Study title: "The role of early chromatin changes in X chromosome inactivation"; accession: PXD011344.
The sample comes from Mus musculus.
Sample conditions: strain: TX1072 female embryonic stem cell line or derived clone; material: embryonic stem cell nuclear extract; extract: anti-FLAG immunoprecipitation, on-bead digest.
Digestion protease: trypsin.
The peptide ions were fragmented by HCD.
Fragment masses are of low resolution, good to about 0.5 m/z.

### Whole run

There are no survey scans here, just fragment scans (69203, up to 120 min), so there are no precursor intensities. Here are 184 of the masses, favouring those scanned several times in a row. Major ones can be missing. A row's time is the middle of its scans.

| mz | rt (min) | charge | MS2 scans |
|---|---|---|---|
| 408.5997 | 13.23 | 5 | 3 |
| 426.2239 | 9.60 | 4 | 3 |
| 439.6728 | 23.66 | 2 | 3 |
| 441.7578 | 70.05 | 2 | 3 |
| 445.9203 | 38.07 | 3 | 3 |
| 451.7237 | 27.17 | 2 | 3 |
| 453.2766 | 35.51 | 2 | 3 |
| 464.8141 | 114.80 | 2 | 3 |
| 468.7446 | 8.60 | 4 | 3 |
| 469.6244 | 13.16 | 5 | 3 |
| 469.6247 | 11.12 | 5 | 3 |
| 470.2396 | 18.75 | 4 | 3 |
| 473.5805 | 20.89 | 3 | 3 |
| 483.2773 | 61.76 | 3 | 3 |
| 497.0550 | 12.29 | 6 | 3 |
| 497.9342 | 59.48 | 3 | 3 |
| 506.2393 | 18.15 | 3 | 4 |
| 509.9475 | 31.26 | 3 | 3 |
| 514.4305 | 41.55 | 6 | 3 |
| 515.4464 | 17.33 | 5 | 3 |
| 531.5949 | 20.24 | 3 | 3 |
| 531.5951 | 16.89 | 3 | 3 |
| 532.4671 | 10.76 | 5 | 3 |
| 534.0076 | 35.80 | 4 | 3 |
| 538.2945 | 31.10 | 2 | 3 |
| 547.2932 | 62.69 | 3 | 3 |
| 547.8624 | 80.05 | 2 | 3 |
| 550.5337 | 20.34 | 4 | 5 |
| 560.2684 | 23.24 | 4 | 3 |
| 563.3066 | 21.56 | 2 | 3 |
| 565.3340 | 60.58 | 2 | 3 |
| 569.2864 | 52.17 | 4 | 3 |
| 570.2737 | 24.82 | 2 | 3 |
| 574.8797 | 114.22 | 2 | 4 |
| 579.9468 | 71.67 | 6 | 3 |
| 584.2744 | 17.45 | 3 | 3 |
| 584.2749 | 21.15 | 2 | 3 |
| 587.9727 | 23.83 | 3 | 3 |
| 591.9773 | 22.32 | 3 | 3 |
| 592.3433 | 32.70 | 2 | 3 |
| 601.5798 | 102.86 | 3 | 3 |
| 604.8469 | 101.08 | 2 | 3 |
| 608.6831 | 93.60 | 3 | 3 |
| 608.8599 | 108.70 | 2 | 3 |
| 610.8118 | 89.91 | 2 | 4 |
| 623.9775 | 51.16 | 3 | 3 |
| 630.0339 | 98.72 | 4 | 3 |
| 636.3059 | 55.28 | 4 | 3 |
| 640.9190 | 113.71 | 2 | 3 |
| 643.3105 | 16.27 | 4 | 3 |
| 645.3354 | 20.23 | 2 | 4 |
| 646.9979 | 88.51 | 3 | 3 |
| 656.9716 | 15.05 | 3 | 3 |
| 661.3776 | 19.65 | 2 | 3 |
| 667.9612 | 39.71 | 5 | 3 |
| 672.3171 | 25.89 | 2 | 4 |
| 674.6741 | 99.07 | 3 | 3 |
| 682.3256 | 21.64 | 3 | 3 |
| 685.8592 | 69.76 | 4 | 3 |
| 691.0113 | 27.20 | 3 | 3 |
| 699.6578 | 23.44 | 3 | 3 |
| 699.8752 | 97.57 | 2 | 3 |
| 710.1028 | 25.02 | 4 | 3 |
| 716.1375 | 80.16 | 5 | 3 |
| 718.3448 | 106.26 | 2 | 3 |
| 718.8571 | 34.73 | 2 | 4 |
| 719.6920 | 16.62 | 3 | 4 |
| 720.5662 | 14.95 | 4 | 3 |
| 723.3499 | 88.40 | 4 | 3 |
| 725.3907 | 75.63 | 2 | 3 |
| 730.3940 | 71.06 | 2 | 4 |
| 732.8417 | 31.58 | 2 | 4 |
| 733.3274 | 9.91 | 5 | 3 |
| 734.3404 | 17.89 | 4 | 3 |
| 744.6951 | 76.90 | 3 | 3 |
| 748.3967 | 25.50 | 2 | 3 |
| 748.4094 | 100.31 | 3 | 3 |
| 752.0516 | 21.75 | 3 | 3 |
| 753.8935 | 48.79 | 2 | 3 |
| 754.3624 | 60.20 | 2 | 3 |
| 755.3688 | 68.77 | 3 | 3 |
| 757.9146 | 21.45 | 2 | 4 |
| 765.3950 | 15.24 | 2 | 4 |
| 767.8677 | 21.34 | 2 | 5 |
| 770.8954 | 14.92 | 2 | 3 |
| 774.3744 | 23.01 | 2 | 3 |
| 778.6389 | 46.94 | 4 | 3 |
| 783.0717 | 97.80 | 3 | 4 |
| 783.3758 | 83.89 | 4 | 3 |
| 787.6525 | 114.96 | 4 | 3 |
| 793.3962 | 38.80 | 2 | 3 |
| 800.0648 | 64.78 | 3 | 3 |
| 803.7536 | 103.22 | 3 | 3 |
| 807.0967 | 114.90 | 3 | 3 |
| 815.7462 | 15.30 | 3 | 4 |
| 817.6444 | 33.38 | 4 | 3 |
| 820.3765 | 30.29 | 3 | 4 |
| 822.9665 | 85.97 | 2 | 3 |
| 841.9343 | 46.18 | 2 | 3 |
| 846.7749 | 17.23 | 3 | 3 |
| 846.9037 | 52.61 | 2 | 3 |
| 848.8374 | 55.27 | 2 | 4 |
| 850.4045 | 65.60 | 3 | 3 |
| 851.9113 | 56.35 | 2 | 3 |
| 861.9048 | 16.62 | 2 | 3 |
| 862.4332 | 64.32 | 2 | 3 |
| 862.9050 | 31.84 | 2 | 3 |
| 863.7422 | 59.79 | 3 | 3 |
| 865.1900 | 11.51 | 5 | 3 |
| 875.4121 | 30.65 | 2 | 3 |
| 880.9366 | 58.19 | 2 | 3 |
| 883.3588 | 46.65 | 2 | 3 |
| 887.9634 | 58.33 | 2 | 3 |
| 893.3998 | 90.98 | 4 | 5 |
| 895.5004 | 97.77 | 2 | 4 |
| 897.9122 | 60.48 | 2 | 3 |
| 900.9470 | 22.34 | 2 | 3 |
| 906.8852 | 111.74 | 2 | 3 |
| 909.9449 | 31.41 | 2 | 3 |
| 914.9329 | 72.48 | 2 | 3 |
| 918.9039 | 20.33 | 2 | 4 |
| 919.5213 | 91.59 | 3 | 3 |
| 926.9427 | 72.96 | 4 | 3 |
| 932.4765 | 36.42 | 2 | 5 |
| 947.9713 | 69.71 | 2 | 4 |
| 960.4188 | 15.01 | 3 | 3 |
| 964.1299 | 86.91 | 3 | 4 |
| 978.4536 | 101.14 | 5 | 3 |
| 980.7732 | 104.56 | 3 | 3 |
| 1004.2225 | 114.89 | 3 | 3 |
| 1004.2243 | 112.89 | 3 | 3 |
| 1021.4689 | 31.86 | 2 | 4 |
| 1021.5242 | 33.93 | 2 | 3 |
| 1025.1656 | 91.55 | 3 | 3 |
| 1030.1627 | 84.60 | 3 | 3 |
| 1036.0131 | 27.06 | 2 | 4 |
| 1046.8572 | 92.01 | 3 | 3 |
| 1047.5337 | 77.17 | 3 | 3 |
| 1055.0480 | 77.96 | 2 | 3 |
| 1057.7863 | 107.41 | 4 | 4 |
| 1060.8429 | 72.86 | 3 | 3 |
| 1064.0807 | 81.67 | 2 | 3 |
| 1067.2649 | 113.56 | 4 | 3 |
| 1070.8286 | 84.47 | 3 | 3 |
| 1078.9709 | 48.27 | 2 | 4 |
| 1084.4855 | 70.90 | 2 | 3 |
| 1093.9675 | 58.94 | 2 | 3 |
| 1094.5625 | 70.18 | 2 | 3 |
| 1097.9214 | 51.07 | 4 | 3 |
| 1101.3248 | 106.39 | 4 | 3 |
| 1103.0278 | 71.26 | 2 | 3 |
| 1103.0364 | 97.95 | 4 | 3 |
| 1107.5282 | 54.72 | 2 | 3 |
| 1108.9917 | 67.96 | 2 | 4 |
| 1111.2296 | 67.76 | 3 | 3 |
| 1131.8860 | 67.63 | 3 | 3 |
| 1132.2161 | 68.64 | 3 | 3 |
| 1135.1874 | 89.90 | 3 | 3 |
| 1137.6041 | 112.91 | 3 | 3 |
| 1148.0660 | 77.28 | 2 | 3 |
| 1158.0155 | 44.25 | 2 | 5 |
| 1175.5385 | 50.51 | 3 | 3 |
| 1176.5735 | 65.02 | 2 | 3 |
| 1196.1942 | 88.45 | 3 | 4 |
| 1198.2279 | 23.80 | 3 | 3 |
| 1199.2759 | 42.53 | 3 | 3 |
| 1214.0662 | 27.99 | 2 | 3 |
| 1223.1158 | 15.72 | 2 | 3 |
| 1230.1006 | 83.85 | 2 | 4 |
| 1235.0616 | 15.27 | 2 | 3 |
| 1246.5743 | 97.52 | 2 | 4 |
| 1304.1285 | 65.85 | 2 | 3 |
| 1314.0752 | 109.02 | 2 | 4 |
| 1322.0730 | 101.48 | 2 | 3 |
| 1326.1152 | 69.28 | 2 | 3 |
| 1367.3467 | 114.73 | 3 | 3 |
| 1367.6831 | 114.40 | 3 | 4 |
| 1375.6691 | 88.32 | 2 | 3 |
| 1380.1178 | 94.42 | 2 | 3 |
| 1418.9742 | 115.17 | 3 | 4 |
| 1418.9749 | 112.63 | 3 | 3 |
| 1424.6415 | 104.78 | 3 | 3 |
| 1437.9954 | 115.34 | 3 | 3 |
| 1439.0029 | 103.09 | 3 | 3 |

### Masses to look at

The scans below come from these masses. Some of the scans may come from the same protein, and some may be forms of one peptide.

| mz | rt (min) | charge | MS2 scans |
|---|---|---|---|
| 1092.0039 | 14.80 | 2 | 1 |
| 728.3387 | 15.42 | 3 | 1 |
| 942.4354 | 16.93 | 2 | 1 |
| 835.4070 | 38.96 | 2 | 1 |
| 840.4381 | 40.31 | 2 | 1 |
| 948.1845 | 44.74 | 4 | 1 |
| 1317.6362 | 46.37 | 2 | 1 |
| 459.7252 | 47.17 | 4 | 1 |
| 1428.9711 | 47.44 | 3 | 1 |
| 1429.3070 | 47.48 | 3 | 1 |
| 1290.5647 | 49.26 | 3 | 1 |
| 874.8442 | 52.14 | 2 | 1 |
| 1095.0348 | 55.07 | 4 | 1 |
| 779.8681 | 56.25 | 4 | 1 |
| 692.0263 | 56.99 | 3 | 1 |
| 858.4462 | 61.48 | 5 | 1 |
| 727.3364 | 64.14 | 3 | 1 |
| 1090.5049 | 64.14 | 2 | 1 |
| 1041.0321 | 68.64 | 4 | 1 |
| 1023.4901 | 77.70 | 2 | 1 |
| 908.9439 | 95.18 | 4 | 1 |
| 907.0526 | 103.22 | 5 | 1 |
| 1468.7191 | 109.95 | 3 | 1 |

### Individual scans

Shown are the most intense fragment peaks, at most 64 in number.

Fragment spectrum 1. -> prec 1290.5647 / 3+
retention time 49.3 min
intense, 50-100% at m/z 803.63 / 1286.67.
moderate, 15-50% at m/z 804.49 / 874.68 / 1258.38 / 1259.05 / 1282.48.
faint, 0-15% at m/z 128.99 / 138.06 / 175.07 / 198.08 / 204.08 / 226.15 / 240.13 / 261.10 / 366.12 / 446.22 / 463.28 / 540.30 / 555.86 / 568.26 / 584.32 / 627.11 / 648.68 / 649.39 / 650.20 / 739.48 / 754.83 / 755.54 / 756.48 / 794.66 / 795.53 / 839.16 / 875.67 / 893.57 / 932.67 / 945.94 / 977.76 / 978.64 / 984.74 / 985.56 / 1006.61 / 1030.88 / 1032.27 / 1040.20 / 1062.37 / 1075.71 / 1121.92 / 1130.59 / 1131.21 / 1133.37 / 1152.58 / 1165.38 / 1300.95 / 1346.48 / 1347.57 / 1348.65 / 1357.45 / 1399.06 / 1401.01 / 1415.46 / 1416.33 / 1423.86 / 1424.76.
Putative peptide: MESGYESSERNSSS[Phospho]PVSLDAAPPDSVNVYRDQSTK - 0.45 or MESGYESSERNSS[Phospho]SPVSLDAAPPDSVNVYRDQSTK - 0.15 or MESGYESSERNSSSPVS[Phospho]LDAAPPDSVNVYRDQSTK - 0.10 or MESGYES[Phospho]SERNSSSPVSLDAAPPDSVNVYRDQSTK - 0.05
Marked peaks (top candidate): y14++ or y22-H2O+++ at 803.63, b25-H3PO4++ at 1282.48, precursor-H3PO4+++ at 1258.38, y16++ at 874.68, y19++ at 1032.27, y15++ at 839.16, b12 at 1357.45, y13++ at 754.83, b5 at 568.26, y4-NH3 at 446.22, y4 at 463.28, y9++ at 555.86, b2 at 261.10

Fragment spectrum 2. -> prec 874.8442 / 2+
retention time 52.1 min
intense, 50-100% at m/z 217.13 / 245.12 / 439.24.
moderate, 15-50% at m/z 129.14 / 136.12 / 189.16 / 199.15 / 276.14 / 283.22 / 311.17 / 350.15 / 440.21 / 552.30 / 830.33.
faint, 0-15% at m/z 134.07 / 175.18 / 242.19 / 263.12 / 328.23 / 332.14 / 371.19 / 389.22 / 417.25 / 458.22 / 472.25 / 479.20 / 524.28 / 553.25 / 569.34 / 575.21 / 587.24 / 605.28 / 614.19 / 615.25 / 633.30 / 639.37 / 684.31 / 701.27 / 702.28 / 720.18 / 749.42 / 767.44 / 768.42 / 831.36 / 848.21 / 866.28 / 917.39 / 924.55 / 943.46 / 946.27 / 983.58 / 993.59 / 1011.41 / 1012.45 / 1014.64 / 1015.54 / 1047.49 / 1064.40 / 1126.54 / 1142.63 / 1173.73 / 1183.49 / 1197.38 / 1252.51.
Putative peptide: YFQISQDEDGSESED - 0.99
Marked peaks: b3 at 439.24, y2-H2O at 245.12, a2 at 283.22, b2 at 311.17, b4 at 552.30, y3 at 350.15, b3 isotope at 440.21, a4 at 524.28, y2 at 263.12, y3-H2O at 332.14, b5 at 639.37, b6 at 767.44, b4 isotope at 553.25, b6-H2O at 749.42, y11 at 1197.38, y1 at 134.07, b8 at 1011.41, y6-H2O at 605.28, b11-H2O at 1252.51, y4 at 479.20, b8-H2O at 993.59, b9 at 1126.54, b8 isotope at 1012.45, b10 at 1183.49

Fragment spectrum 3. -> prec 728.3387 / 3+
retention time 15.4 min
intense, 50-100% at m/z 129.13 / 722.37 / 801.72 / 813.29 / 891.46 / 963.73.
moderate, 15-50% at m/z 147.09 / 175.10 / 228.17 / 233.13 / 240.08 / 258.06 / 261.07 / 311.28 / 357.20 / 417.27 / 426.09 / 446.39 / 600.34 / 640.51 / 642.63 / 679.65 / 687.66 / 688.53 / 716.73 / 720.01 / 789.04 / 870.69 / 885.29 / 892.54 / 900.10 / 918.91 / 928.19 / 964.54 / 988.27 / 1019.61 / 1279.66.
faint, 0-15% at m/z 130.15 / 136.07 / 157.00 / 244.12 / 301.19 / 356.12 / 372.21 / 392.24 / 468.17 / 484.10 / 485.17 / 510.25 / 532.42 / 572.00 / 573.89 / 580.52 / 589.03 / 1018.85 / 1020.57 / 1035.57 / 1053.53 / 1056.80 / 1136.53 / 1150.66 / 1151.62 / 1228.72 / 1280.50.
Putative peptide: EQADYCVSHMKPYVDGKGR - 0.99
Marked peaks: y17++ at 963.73, precursor-H2O+++ at 722.37, y8 at 891.46, y14++ at 789.04, b2-H2O at 240.08, y15++ at 870.69, y16++ at 928.19, y12++ at 687.66, y8 isotope at 892.54, y16-H2O++ at 918.91, y8++ at 446.39, y4 at 417.27, b2 at 258.06, y1 at 175.10, y9 at 1019.61, b3-H2O at 311.28, y9++ at 510.25, b10-H2O++ at 573.89, y5 at 532.42, imm. Y at 136.07, a3 at 301.19, y9 isotope at 1020.57, y10 at 1150.66, y10 isotope at 1151.62, a10 at 1136.53

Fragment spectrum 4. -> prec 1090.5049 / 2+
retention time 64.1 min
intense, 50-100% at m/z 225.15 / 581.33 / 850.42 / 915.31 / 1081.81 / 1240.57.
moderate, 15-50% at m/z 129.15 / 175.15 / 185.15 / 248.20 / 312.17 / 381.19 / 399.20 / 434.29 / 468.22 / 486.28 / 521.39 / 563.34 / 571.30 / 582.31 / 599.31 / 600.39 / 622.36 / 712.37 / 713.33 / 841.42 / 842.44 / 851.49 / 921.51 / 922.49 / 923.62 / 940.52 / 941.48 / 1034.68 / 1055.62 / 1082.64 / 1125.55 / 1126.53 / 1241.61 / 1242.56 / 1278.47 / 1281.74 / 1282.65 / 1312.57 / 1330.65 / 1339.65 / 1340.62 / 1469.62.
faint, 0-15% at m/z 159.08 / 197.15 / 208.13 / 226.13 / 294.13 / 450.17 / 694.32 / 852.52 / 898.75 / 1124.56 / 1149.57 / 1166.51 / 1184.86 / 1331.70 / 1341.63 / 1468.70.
Putative peptide: SHSSSILEVDCTAPMTSWTK - 0.99
Marked peaks: b2 at 225.15, y7 at 850.42, b6-H2O at 581.33, precursor-H2O++ at 1081.81, y11 at 1240.57, b6 at 599.31, b8 at 841.42, b7 at 712.37, b9 at 940.52, b3 at 312.17, y12 at 1339.65, y7 isotope at 851.49, y11 isotope at 1241.61, b5-H2O at 468.22, y12 isotope at 1340.62, b13 at 1330.65, y8 at 921.51, b5 at 486.28, y10 at 1125.55, y1-H2O at 129.15, b10 at 1055.62, b4 at 399.20, b8 isotope at 842.44, a6 at 571.30, y3 at 434.29, b9 isotope at 941.48, b6 isotope at 600.39, y4 at 521.39, b6-H2O isotope at 582.31, b13-H2O at 1312.57, y2 at 248.20, y10 isotope at 1126.53, b4-H2O at 381.19, b7 isotope at 713.33, y10++ at 563.34, y13 isotope at 1469.62, y5 at 622.36, y13 at 1468.70, b7-H2O at 694.32, b13 isotope at 1331.70, imm. W at 159.08, b2-NH3 at 208.13, a2 at 197.15, b3-H2O at 294.13

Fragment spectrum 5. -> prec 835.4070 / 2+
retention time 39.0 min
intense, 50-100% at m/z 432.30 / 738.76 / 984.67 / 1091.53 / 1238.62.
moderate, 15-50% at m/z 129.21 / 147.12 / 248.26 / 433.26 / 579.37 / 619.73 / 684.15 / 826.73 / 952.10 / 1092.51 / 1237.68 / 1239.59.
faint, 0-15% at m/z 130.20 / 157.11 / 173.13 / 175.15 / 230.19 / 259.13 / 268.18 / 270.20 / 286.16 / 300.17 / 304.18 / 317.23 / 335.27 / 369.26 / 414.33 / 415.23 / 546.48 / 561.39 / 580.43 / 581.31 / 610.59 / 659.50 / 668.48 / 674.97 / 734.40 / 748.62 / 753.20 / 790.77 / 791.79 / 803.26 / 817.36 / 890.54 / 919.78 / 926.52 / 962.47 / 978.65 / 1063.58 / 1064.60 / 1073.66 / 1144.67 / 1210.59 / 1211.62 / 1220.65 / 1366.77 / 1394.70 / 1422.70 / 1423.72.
Putative peptide: SSEEPYRLEFPSTK - 0.99
Marked peaks: b10 at 1238.62, y4 at 432.30, b9 at 1091.53, precursor-H2O++ at 826.73, b10 isotope at 1239.59, y10++ or b10++ at 619.73, y2 at 248.26, y5 at 579.37, y11++ at 684.15, y10 at 1237.68, b9 isotope at 1092.51, y1 or a2 at 147.12, y1-H2O at 129.21, b3-H2O at 286.16, a10 at 1210.59, b2 at 175.15, y12++ at 748.62, y4-H2O at 414.33, b10-H2O or y10-NH3 at 1220.65, b12 at 1422.70, b3 at 304.18, b11++ at 668.48, a9 at 1063.58, y2-H2O at 230.19, y11-H2O++ at 674.97, y3 at 335.27, y5 isotope at 580.43, b12 isotope at 1423.72, b8 at 962.47, b2-H2O at 157.11, b9++ at 546.48, y5-H2O at 561.39, y11 at 1366.77, b9-H2O at 1073.66, a12 at 1394.70, y3-H2O at 317.23

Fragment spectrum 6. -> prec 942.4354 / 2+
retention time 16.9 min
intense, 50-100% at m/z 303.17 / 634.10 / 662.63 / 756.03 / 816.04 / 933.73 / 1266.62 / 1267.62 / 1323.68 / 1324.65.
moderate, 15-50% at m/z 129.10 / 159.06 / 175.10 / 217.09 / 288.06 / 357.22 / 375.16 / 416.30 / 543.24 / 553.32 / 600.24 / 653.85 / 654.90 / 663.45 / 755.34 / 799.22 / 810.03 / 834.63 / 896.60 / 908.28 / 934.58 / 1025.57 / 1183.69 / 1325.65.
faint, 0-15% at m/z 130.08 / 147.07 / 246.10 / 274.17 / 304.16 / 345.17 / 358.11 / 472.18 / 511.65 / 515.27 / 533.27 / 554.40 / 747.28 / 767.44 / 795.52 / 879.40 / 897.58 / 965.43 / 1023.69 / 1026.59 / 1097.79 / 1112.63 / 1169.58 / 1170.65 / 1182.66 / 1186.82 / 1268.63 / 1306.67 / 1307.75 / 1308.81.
Putative peptide: TDASWGPGSETNQHIGAR - 0.99
Marked peaks: y13++ at 662.63, y13 at 1323.68, y12 at 1266.62, y12++ at 634.10, y12 isotope at 1267.62, y3 at 303.17, precursor-H2O++ at 933.73, y16++ at 834.63, y14++ at 755.34, b5-H2O at 543.24, b4 at 375.16, b6-H2O at 600.24, y4 at 416.30, b4-H2O at 357.22, y8 at 896.60, y5 at 553.32, imm. W at 159.06, y1 at 175.10, b3 at 288.06, y9 at 1025.57, b2 at 217.09, a5 at 533.27, y8-NH3 at 879.40, y13-NH3 at 1306.67, y11 at 1169.58, y8 isotope at 897.58, y10 at 1112.63, y9 isotope at 1026.59, y7 at 795.52, y5 isotope at 554.40, y2 at 246.10, y11 isotope at 1170.65

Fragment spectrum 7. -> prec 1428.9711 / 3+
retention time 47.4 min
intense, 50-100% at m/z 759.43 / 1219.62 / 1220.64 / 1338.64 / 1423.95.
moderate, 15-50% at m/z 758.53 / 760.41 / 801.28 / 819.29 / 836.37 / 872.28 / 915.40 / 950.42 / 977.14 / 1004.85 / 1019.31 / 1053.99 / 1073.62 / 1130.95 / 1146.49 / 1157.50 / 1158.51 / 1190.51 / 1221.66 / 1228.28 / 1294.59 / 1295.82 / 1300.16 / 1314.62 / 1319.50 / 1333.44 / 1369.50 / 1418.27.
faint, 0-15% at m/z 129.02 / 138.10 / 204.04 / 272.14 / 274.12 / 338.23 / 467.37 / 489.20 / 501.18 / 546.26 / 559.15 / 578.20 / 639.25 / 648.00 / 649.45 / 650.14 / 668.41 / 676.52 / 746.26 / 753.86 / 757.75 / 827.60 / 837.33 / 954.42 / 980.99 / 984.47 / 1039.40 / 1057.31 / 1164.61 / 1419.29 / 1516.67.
Putative peptide: SWGNNNYPQQRPEPYYQQQYTQYGHNQRPPYGYY - 0.90
Marked peaks: y6 at 759.43, y20-H2O++ at 1300.16, b7 at 836.37, y9 at 1157.50, y9 isotope at 1158.51, y10 at 1294.59, y6 isotope at 760.41, y7 at 915.40, b19++ at 1190.51, b7-NH3 at 819.29, y18++ at 1146.49, y10++ at 648.00, b2 at 274.12, y23+++ at 980.99, b7 isotope at 837.33, b5 at 559.15, y11++ at 676.52, b8++ at 467.37

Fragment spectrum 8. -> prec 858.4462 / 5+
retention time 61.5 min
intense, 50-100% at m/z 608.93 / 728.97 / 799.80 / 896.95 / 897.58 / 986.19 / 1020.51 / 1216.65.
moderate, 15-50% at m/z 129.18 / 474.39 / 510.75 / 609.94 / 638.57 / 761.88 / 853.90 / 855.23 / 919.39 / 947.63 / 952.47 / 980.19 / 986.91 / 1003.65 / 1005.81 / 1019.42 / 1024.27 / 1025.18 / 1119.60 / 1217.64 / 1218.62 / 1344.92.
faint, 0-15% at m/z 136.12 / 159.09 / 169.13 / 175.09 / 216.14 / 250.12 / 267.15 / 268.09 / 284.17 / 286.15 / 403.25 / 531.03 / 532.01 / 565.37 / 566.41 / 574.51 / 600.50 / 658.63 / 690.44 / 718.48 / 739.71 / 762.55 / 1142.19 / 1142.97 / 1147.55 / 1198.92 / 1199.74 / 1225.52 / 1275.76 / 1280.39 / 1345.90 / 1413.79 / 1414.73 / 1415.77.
Putative peptide: RLHSAPGLDLSKPLTAEMEHVLYEPSTVPVSQDSSNVRK - 0.90
Marked peaks: y11++ at 608.93, b24+++ at 896.95, y11 at 1216.65, y9 at 1020.51, b20+++ at 728.97, b22+++ at 799.80, b9 at 947.63, y11 isotope at 1217.64, b21+++ at 761.88, b24++ at 1344.92, precursor-H2O^5 at 855.23, b28+++ at 1025.18, b9++ at 474.39, a1 or y1-H2O at 129.18, b23+++ at 853.90, b19++ at 1024.27, b12++ at 638.57, y9++ at 510.75, y10 at 1119.60, b23++ at 1280.39, b10++ at 531.03, b5 at 565.37, b11 at 1147.55, b22++ at 1198.92, y6 at 690.44, b11++ at 574.51, imm. Y at 136.12, b21++ at 1142.19, y12++ at 658.63, b12 at 1275.76, y7++ at 403.25, y2-NH3 at 286.15

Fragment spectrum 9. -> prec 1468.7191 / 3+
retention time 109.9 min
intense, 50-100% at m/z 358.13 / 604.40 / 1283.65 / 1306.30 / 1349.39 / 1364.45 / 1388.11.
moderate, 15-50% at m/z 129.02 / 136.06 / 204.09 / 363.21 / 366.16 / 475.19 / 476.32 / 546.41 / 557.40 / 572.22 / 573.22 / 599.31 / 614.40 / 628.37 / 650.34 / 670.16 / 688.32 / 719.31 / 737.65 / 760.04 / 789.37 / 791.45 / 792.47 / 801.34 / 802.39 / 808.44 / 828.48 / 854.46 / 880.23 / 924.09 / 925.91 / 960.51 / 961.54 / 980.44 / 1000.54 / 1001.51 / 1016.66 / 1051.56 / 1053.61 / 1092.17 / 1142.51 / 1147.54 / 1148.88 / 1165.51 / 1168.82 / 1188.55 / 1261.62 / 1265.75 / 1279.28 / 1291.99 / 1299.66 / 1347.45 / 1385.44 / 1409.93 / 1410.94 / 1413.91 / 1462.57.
Putative peptide: IEDLGAAMEEALILDNKYTEHSTVGLAQQWDQLDQLGMR isolated at M+2 - 0.85
Marked peaks: b3 at 358.13, y36+++ at 1349.39, y5 at 604.40, b36+++ at 1347.45, y24++ at 1409.93, y10 at 1261.62, y8 at 960.51, b6 at 599.31, imm. Y at 136.06, b7 at 670.16, y6 at 719.31, y19++ at 1092.17, y3 at 363.21, b8 at 801.34

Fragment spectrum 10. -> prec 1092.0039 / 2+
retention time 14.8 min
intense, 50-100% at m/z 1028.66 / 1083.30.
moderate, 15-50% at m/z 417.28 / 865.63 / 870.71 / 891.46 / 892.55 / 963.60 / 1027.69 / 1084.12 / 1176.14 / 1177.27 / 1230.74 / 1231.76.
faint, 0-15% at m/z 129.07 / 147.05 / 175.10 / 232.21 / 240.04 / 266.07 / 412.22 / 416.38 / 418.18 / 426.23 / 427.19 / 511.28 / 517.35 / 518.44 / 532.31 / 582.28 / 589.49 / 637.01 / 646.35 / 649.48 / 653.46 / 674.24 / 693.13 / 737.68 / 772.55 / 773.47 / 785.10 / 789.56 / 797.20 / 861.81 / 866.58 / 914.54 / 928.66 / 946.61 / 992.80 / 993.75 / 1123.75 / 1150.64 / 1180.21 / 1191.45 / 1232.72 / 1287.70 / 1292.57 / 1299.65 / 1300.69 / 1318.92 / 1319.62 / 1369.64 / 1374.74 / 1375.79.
Same neutral mass as scan 3, at another charge. The peaks in common include scan 3's y1, y4, y5, y8, y10, y15++ and y17++.
Putative peptide: EQADYCVSHMKPYVDGKGR - 0.99
Marked peaks: precursor-H2O++ at 1083.30, y8 at 891.46, y18++ at 1027.69, y4 at 417.28, y15++ at 870.71, y8 isotope at 892.55, y17++ at 963.60, y12 at 1374.74, y10 at 1150.64, y1 at 175.10, y13++ at 737.68, b11 at 1292.57, y11 at 1287.70, y12 isotope at 1375.79, b2-H2O at 240.04, y5 at 532.31, b6-NH3 at 693.13, b4-H2O at 426.23, b9++ at 517.35, y4 isotope at 418.18, y2 at 232.21

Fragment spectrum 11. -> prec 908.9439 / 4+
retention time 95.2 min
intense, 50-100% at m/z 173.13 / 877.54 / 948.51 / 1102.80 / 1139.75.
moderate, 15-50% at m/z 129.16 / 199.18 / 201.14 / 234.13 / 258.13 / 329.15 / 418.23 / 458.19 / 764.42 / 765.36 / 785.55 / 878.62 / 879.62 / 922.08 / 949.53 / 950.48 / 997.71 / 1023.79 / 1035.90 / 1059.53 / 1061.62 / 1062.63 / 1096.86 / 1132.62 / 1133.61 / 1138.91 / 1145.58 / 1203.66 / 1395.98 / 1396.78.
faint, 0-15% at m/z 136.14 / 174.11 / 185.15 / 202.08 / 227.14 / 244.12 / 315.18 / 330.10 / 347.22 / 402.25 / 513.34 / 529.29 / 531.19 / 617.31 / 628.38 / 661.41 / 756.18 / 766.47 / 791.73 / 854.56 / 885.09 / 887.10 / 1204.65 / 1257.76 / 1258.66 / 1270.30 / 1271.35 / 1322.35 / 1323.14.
Putative peptide: SLQEANSIFEESLHLEQKGDCAAALALCNEAISK - 0.99
Marked peaks: a2 at 173.13, y9 at 948.51, y8 at 877.54, y7 at 764.42, y30+++ at 1059.53, y9 isotope at 949.53, y29+++ at 1035.90, y8 isotope at 878.62, y10 at 1061.62, b2 at 201.14, b3 at 329.15, y11 at 1132.62, y7 isotope at 765.36, y2 at 234.13, y10 isotope at 1062.63, y26++ at 1395.98, y4 at 418.23, y12 at 1203.66, y28+++ at 997.71, y1-H2O at 129.16, b4 at 458.19, y3 at 347.22, y6 at 661.41, y12 isotope at 1204.65, y25++ at 1322.35, y24++ at 1257.76, b5 at 529.29

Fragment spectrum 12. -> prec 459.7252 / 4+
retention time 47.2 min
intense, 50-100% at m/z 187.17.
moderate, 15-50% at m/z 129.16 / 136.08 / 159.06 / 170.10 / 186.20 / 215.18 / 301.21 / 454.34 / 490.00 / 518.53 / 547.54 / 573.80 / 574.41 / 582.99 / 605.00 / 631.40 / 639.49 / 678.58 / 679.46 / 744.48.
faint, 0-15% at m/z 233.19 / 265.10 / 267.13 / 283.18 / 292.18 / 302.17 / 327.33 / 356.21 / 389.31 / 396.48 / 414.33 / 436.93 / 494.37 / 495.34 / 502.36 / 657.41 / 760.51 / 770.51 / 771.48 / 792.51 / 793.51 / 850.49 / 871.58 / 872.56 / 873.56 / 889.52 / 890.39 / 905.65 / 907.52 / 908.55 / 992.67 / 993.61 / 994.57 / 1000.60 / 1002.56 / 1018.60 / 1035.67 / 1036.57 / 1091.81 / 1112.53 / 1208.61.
Putative peptide: WMYFDDAHVKEIGPK - 0.99
Marked peaks: y1-H2O at 129.16, imm. Y at 136.08, imm. W at 159.06, y12++ at 678.58, y11++ at 605.00, b9-H2O++ at 574.41, y3 at 301.21, y9++ at 490.00, y10++ at 547.54, y8++ at 454.34, y7 at 770.51, y3-H2O at 283.18, y4 at 414.33, y7 isotope at 771.48, y8 at 907.52, y8-H2O at 889.52, y8-H2O isotope at 890.39, y11 at 1208.61

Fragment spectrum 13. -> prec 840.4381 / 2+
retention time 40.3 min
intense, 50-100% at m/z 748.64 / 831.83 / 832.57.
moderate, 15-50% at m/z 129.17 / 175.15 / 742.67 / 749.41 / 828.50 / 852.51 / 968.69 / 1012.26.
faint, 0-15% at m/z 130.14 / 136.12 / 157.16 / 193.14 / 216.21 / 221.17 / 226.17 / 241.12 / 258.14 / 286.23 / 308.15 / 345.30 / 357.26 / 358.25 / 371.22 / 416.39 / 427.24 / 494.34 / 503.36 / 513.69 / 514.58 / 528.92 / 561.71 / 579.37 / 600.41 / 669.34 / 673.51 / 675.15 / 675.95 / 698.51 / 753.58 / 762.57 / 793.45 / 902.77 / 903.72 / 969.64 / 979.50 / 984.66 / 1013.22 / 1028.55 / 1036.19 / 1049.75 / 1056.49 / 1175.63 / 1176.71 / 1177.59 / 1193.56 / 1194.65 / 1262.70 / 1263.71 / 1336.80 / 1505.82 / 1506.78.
Putative peptide: RESLNIDSIFSKDR - 0.99
Marked peaks: precursor-H2O++ at 831.83, y1 at 175.15, b7 at 828.50, y7 at 852.51, a1 at 129.17, b13 at 1505.82, y1-H2O at 157.16, y13++ at 762.57, b10 at 1175.63, b9 at 1028.55, a2 at 258.14, b2 at 286.23, a3 at 345.30, b5 at 600.41, b11 at 1262.70, b11 isotope at 1263.71

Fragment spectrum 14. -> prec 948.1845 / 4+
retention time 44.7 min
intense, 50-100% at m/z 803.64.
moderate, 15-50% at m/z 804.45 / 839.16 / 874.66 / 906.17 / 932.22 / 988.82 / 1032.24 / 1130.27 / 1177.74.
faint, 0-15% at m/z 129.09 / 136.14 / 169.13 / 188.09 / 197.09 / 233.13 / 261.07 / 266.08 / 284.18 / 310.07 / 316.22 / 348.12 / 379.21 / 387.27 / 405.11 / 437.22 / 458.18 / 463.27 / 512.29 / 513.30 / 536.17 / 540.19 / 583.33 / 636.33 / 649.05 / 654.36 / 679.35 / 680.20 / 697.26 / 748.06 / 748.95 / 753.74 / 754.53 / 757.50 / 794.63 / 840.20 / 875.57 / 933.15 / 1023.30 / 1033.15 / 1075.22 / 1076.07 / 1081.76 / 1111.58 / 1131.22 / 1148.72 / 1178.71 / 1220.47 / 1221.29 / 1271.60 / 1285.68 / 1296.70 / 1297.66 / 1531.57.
Putative peptide: MESGYESSERNSSSPVSLDAAPPDSVNVYRDQSTK - 0.99
Marked peaks: y14++ at 803.64, y19++ at 1032.24, y17++ at 932.22, y16++ at 874.66, y15++ at 839.16, y18++ at 988.82, y21++ at 1130.27, y30+++ at 1075.22, a2 at 233.13, b2 at 261.07, y34+++ at 1220.47, y20++ at 1081.76, y11++ at 649.05, y4 at 463.27, imm. Y at 136.14, b6 at 697.26, a5 at 540.19, b4-H2O at 387.27, y11 at 1296.70, b3 at 348.12, y11 isotope at 1297.66, b14 at 1531.57, b4 at 405.11, y1-H2O at 129.09

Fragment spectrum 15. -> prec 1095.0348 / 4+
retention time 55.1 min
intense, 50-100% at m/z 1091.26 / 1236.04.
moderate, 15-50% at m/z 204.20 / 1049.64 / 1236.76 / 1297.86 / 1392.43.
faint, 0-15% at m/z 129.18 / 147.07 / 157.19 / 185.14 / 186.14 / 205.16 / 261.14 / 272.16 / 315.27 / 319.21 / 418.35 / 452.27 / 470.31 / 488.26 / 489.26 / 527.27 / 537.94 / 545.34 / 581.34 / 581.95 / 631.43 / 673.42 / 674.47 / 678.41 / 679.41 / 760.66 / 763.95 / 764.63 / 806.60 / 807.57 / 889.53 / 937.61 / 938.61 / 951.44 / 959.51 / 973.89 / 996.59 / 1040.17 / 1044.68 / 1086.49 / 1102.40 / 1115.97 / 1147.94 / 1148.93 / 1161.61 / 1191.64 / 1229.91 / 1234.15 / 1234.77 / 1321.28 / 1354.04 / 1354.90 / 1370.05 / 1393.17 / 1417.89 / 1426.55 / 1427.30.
Putative peptide: ALSSEGKPYVTKEELYQNLTREQADYCVSHMKPYVDGK - 0.99
Marked peaks: y31+++ at 1236.04, y2 at 204.20, b36+++ or y36-H2O+++ at 1392.43, y6 at 678.41, b32+++ at 1234.15, b31+++ at 1191.64, b35+++ at 1354.04, b7 at 673.42, y3 at 319.21, y1-H2O at 129.18, y7 at 806.60, a2 at 157.19, y8 at 937.61, y13++ at 763.95, y2-H2O at 186.14, y9++ at 537.94, y10 at 1161.61, y6 isotope at 679.41, y5 at 581.34, b2 at 185.14, y8 isotope at 938.61, b25++ at 1426.55, b5 at 488.26, b5-H2O at 470.31, b6 at 545.34, y7 isotope at 807.57, b7 isotope at 674.47, b3 at 272.16, y4 at 418.35, b6-H2O at 527.27, y1 at 147.07

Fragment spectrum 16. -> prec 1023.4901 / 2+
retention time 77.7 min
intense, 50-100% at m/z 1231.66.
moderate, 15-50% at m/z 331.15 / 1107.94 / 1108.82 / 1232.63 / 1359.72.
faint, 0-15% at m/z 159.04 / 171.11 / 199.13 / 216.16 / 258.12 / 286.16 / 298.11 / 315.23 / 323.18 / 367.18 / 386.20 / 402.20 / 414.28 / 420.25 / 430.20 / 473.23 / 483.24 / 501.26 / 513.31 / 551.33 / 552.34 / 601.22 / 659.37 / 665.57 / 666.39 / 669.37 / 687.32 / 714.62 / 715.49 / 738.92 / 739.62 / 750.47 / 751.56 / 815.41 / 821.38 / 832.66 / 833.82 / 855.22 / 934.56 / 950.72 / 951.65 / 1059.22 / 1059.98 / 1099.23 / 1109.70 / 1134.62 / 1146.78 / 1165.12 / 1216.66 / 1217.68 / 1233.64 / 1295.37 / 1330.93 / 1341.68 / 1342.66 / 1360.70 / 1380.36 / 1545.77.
Putative peptide: SQDVAWQPLSLAGSADGMGR - 0.99
Marked peaks: y13 at 1231.66, y13 isotope at 1232.63, y14 at 1359.72, b3 at 331.15, y4 at 420.25, a4 or y4-H2O at 402.20, y8 at 750.47, b5 at 501.26, b6 at 687.32, y9 at 821.38, b2 at 216.16, b4 at 430.20, y14-NH3 at 1342.66, b7 at 815.41, y14 isotope at 1360.70, b5-H2O at 483.24, y8 isotope at 751.56, y10 at 934.56, b6-H2O at 669.37, a5 at 473.23, y14-H2O at 1341.68, imm. W at 159.04, y12 at 1134.62, b2-NH3 at 199.13, a6 at 659.37, y15 at 1545.77

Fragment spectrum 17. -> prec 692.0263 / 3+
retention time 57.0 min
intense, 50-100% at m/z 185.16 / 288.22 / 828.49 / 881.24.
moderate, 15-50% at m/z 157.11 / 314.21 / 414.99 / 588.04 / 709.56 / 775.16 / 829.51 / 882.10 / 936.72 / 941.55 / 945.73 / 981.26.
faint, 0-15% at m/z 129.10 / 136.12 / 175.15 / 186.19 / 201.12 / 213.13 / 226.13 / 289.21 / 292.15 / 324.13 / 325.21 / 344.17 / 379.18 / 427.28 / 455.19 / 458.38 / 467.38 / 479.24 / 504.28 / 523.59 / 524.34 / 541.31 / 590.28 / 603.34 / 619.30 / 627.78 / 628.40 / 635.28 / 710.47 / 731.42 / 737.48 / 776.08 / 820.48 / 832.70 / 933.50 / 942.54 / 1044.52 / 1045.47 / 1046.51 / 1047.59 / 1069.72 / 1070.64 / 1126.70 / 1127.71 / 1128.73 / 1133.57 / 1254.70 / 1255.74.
Putative peptide: LAEPDMYQGKLPQVTDIR - 0.99
Marked peaks: y15++ at 881.24, y2 at 288.22, y7 at 828.49, b2 at 185.16, y1-H2O or a2 at 157.11, y15+++ at 588.04, y7 isotope at 829.51, y7++ at 414.99, y16++ at 945.73, y13++ at 775.16, y17++ at 981.26, y8 at 941.55, y12++ at 709.56, y16-H2O++ at 936.72, b3 at 314.21, y10 at 1126.70, y14++ at 832.70, y8 isotope at 942.54, y10 isotope at 1127.71, b7 at 820.48, y4 at 504.28, y5 at 603.34, y1 at 175.15, y11 at 1254.70, y6 at 731.42, y11++ at 627.78, imm. Y at 136.12, y11 isotope at 1255.74, y9 at 1069.72, b10 at 1133.57, y9 isotope at 1070.64

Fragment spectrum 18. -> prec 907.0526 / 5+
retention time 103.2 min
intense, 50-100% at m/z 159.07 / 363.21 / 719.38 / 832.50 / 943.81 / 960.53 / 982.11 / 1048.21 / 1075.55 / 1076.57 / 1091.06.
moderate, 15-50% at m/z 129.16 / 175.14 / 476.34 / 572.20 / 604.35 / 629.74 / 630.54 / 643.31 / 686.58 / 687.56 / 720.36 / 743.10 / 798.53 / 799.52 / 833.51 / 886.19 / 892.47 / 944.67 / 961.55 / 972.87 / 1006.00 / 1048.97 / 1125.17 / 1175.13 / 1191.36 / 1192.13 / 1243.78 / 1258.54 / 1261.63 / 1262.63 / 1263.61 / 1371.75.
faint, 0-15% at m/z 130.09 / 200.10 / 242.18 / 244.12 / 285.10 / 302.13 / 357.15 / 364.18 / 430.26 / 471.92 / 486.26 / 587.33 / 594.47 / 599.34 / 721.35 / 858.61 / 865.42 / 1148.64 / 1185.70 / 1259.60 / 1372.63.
Putative peptide: KIEDLGAAMEEALILDNKYTEHSTVGLAQQWDQLDQLGMR isolated at M+1 - 0.80
Marked peaks: y6 at 719.38, y9 at 1075.55, imm. W at 159.07, y3 at 363.21, y7 at 832.50, b26+++ at 943.81, y9 isotope at 1076.57, y8 at 960.53, y5 at 604.35, y6 isotope at 720.36, y10 at 1261.63, y8 isotope at 961.55, y7 isotope at 833.51, y4 at 476.34, b13++ at 686.58, y10 isotope at 1262.63, b14++ at 743.10, b8 at 798.53, y1 at 175.14, b13 at 1371.75, b12++ at 629.74, b12 at 1258.54, b12 isotope at 1259.60, b4 at 486.26, b2 at 242.18, b11++ at 594.47, b4++ at 244.12, b5 at 599.34, y5-NH3 at 587.33

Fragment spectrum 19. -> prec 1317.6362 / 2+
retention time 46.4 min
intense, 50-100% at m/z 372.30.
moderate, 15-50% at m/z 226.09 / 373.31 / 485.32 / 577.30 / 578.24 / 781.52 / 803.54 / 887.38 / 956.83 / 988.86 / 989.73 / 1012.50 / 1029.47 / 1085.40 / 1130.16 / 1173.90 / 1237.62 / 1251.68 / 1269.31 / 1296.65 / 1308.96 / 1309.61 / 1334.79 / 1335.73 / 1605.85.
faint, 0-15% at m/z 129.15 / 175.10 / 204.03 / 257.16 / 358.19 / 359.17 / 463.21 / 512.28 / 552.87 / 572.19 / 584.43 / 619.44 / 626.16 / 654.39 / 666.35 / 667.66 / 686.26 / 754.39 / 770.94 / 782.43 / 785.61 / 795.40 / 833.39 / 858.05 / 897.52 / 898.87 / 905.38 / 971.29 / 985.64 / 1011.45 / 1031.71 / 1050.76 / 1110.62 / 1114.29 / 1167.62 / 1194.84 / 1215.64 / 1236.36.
Against scan 14, the neutral mass is about 1155.45 Da lighter. The peaks in common include scan 14's y4, y11, y14++ and y21++.
Putative peptide: NSSSPVSLDAAPPDSVNVYRDQSTK - 0.99
Marked peaks: y24-H2O++ at 1251.68, precursor-NH3++ at 1309.61, y21++ at 1130.16, y14++ at 803.54, precursor-H2O++ at 1308.96, b11-NH3 at 1012.50, y11 at 1296.65, b11 at 1029.47, y14 at 1605.85, b9 at 887.38, y7 at 897.52, b4-H2O at 358.19, y1-H2O at 129.15, b11-H2O at 1011.45, y9 at 1110.62, b8-H2O at 754.39, b6 at 572.19, y4 at 463.21

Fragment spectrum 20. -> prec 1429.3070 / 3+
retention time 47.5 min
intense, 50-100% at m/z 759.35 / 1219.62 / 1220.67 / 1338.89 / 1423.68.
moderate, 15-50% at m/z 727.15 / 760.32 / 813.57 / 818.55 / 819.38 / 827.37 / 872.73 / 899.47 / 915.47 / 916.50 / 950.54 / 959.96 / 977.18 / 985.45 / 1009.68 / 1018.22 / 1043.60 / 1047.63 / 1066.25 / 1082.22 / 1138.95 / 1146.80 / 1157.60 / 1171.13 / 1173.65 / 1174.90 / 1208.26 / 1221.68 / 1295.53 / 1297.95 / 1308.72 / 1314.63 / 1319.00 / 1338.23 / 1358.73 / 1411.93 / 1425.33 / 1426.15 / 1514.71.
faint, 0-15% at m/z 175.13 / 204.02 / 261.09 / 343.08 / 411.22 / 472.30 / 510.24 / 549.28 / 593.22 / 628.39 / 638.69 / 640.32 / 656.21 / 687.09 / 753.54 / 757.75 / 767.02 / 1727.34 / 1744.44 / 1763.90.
Putative peptide: SWGNNNYPQQRPEPYYQQQYTQYGHNQRPPYGYY isolated at M+1 - 0.85
Marked peaks: y6 at 759.35, y32+++ at 1338.23, y31+++ at 1319.00, y14++ at 872.73, b32+++ at 1314.63, y17++ at 1082.22, y9 at 1157.60, y7 at 915.47, y6 isotope at 760.32, y8 at 1043.60, y16++ at 1018.22, b31+++ at 1295.53, b7-NH3 at 819.38, y12 at 1514.71, b6-NH3 at 656.21, b28++ at 1763.90

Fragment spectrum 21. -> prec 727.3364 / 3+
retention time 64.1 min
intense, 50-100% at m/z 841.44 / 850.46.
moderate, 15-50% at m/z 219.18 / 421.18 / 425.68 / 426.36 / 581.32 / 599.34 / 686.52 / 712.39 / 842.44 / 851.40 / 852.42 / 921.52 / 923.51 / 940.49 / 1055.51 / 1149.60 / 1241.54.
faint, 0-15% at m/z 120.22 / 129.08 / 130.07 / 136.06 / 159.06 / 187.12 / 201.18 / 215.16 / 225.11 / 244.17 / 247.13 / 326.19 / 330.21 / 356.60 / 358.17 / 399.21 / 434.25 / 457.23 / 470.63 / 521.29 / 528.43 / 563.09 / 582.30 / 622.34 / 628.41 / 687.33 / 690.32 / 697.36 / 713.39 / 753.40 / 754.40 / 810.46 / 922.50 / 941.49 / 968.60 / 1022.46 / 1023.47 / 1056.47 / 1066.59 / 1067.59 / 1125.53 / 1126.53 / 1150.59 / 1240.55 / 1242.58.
The same neutral mass as scan 4, in a different charge state and at about the same time. Recurring here: scan 4's b10, y3, y4, y5, y7, y8, y10 and y11.
Putative peptide: SHSSSILEVDCTAPMTSWTK - 0.99
Marked peaks: y7 at 850.46, b8 at 841.44, y7 isotope at 851.40, b7 at 712.39, b6 at 599.34, b8 isotope at 842.44, b12-H2O at 1241.54, y8 at 921.52, b6-H2O at 581.32, b9 at 940.49, b8++ at 421.18, b10 at 1055.51, y11 at 1240.55, y5 at 622.34, imm. W at 159.06, b7 isotope at 713.39, y9 at 1022.46, b2 at 225.11, y6 at 753.40, b10++ at 528.43, y10 at 1125.53, y1-H2O at 129.08, y4 at 521.29, b9 isotope at 941.49, b10 isotope at 1056.47, b12-H2O isotope at 1242.58, y10 isotope at 1126.53, y9 isotope at 1023.47, y3 at 434.25, b7++ at 356.60, b4 at 399.21

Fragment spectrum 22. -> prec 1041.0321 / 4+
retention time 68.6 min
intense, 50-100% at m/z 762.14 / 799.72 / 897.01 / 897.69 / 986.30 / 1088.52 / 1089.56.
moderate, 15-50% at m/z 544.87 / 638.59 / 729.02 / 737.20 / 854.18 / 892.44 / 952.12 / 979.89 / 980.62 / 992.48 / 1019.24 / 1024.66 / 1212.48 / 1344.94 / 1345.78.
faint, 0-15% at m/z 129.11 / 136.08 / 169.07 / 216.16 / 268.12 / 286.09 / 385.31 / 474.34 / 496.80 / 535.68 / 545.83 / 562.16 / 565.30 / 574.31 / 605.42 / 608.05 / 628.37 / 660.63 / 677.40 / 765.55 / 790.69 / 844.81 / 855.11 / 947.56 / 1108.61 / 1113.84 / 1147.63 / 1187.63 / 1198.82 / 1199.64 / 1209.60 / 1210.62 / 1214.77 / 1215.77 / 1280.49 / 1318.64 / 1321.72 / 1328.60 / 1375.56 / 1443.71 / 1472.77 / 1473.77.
Putative peptide: RLHSAPGLDLSKPLTAEMEHVLYEPSTVPVSQDSSNVR isolated at M+1 - 0.85
Marked peaks: y10 at 1088.52, b24+++ at 897.01, b22+++ at 799.72, b21+++ at 762.14, y10 isotope at 1089.56, b20+++ at 729.02, b24++ at 1344.94, y10++ at 544.87, b23+++ at 854.18, b12++ at 638.59, y8 at 892.44, y14++ at 737.20, b22++ at 1198.82, b9 at 947.56, imm. Y at 136.08, a1 at 129.11, b5 at 565.30, b11++ at 574.31, b23++ at 1280.49, b11 at 1147.63, y11 at 1187.63, b9++ at 474.34, y6 at 677.40, y14 at 1472.77, y14 isotope at 1473.77, y5 at 562.16, y13 at 1375.56

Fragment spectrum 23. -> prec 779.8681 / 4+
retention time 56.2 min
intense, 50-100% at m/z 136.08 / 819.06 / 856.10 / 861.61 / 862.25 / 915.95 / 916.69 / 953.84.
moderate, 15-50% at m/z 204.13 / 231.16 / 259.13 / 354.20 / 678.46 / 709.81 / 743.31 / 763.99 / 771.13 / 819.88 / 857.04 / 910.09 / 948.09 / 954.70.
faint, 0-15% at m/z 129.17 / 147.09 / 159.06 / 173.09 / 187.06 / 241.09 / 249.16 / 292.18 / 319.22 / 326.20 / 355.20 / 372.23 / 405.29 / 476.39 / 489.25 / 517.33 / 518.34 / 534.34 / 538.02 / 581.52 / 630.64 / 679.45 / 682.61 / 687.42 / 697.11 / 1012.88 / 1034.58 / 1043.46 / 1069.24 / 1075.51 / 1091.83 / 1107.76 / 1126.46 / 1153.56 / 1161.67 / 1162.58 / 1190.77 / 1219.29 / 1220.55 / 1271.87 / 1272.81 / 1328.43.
Compared with scan 15, the neutral mass is about 1260.67 Da lighter. Recurring here: that scan's y1, y2, y3, y6, y9++, y10 and y13++. Moved by the same mass, divided by the ion's charge: scan 15's b31+++ to 771.13 (b19+++ here).
Putative peptide: EELYQNLTREQADYCVSHMKPYVDGK - 0.99
Marked peaks: y22+++ at 861.61, y24+++ at 953.84, y21+++ at 819.06, y23+++ at 915.95, imm. Y at 136.08, y19+++ at 743.31, b2 at 259.13, y2 at 204.13, y6 at 678.46, y13++ at 763.99, b19+++ at 771.13, a2 at 231.16, b3-H2O at 354.20, y18+++ at 709.81, y1-H2O at 129.17, b2-H2O at 241.09, b3 at 372.23, y3 at 319.22, b4-H2O at 517.33, y10++ or y5 at 581.52, y12++ at 682.61, y6 isotope at 679.45, b17-H2O++ at 1012.88, y9++ at 538.02, y10 at 1161.67, y1 at 147.09, b3-H2O isotope at 355.20, y10 isotope at 1162.58, b4-H2O isotope at 518.34

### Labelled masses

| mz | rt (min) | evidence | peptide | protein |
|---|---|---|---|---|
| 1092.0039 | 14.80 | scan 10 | EQADYCVSHMKPYVDGKGR | Sptan1 |
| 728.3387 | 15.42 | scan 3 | EQADYCVSHMKPYVDGKGR | Sptan1 |
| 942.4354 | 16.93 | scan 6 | TDASWGPGSETNQHIGAR | Usp54 |
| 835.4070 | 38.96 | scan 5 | SSEEPYRLEFPSTK | Usp54 |
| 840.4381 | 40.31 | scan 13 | RESLNIDSIFSKDR | Usp54 |
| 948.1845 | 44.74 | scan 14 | MESGYESSERNSSSPVSLDAAPPDSVNVYRDQSTK | Usp54 |
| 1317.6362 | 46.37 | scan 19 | NSSSPVSLDAAPPDSVNVYRDQSTK | Usp54 |
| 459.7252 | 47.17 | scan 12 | WMYFDDAHVKEIGPK | Usp54 |
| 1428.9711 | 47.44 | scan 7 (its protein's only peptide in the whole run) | SWGNNNYPQQRPEPYYQQQYTQYGHNQRPPYGYY | Ramac (rests on one peptide) |
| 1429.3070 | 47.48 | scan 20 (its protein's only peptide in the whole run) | SWGNNNYPQQRPEPYYQQQYTQYGHNQRPPYGYY isolated at M+1 | Ramac (rests on one peptide) |
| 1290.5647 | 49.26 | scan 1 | MESGYESSERNSSS[Phospho]PVSLDAAPPDSVNVYRDQSTK (only a guess) | Usp54, if the peptide is right |
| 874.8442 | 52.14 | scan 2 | YFQISQDEDGSESED | Rpl22l1 |
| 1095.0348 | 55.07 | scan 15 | ALSSEGKPYVTKEELYQNLTREQADYCVSHMKPYVDGK | Sptan1 |
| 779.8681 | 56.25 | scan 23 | EELYQNLTREQADYCVSHMKPYVDGK | Sptan1 |
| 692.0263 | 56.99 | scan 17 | LAEPDMYQGKLPQVTDIR | Usp54 |
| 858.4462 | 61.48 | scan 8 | RLHSAPGLDLSKPLTAEMEHVLYEPSTVPVSQDSSNVRK | Usp54 |
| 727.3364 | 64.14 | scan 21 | SHSSSILEVDCTAPMTSWTK | Usp54 |
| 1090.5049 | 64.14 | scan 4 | SHSSSILEVDCTAPMTSWTK | Usp54 |
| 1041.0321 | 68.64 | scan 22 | RLHSAPGLDLSKPLTAEMEHVLYEPSTVPVSQDSSNVR isolated at M+1 | Usp54 |
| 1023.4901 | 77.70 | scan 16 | SQDVAWQPLSLAGSADGMGR | Usp54 |
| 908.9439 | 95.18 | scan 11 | SLQEANSIFEESLHLEQKGDCAAALALCNEAISK | Usp54 |
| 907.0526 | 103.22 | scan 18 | KIEDLGAAMEEALILDNKYTEHSTVGLAQQWDQLDQLGMR isolated at M+1 (uncertain) | Sptan1, if the peptide is right |
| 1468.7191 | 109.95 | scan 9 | IEDLGAAMEEALILDNKYTEHSTVGLAQQWDQLDQLGMR isolated at M+2 | Sptan1 |

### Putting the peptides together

- Scans 3, 9, 10, 15 and 23: 4 peptides of Spectrin alpha chain, non-erythrocytic 1 (Sptan1, P16546). These scans cover residues 2265-2303 and 2415-2454 of its 2472 residues. Scan 18 may belong here too.
- Scans 4, 5, 6, 8, 11, 12, 13, 14, 16, 17, 19, 21 and 22: 12 peptides of Ubiquitin carboxyl-terminal hydrolase 54 (Usp54, Q8BL06). These scans cover residues 315-329, 522-535, 600-634, 649-668, 738-771, 1062-1075, 1176-1193, 1289-1347 and 1442-1459 of its 1588 residues. Scan 1 may belong here too.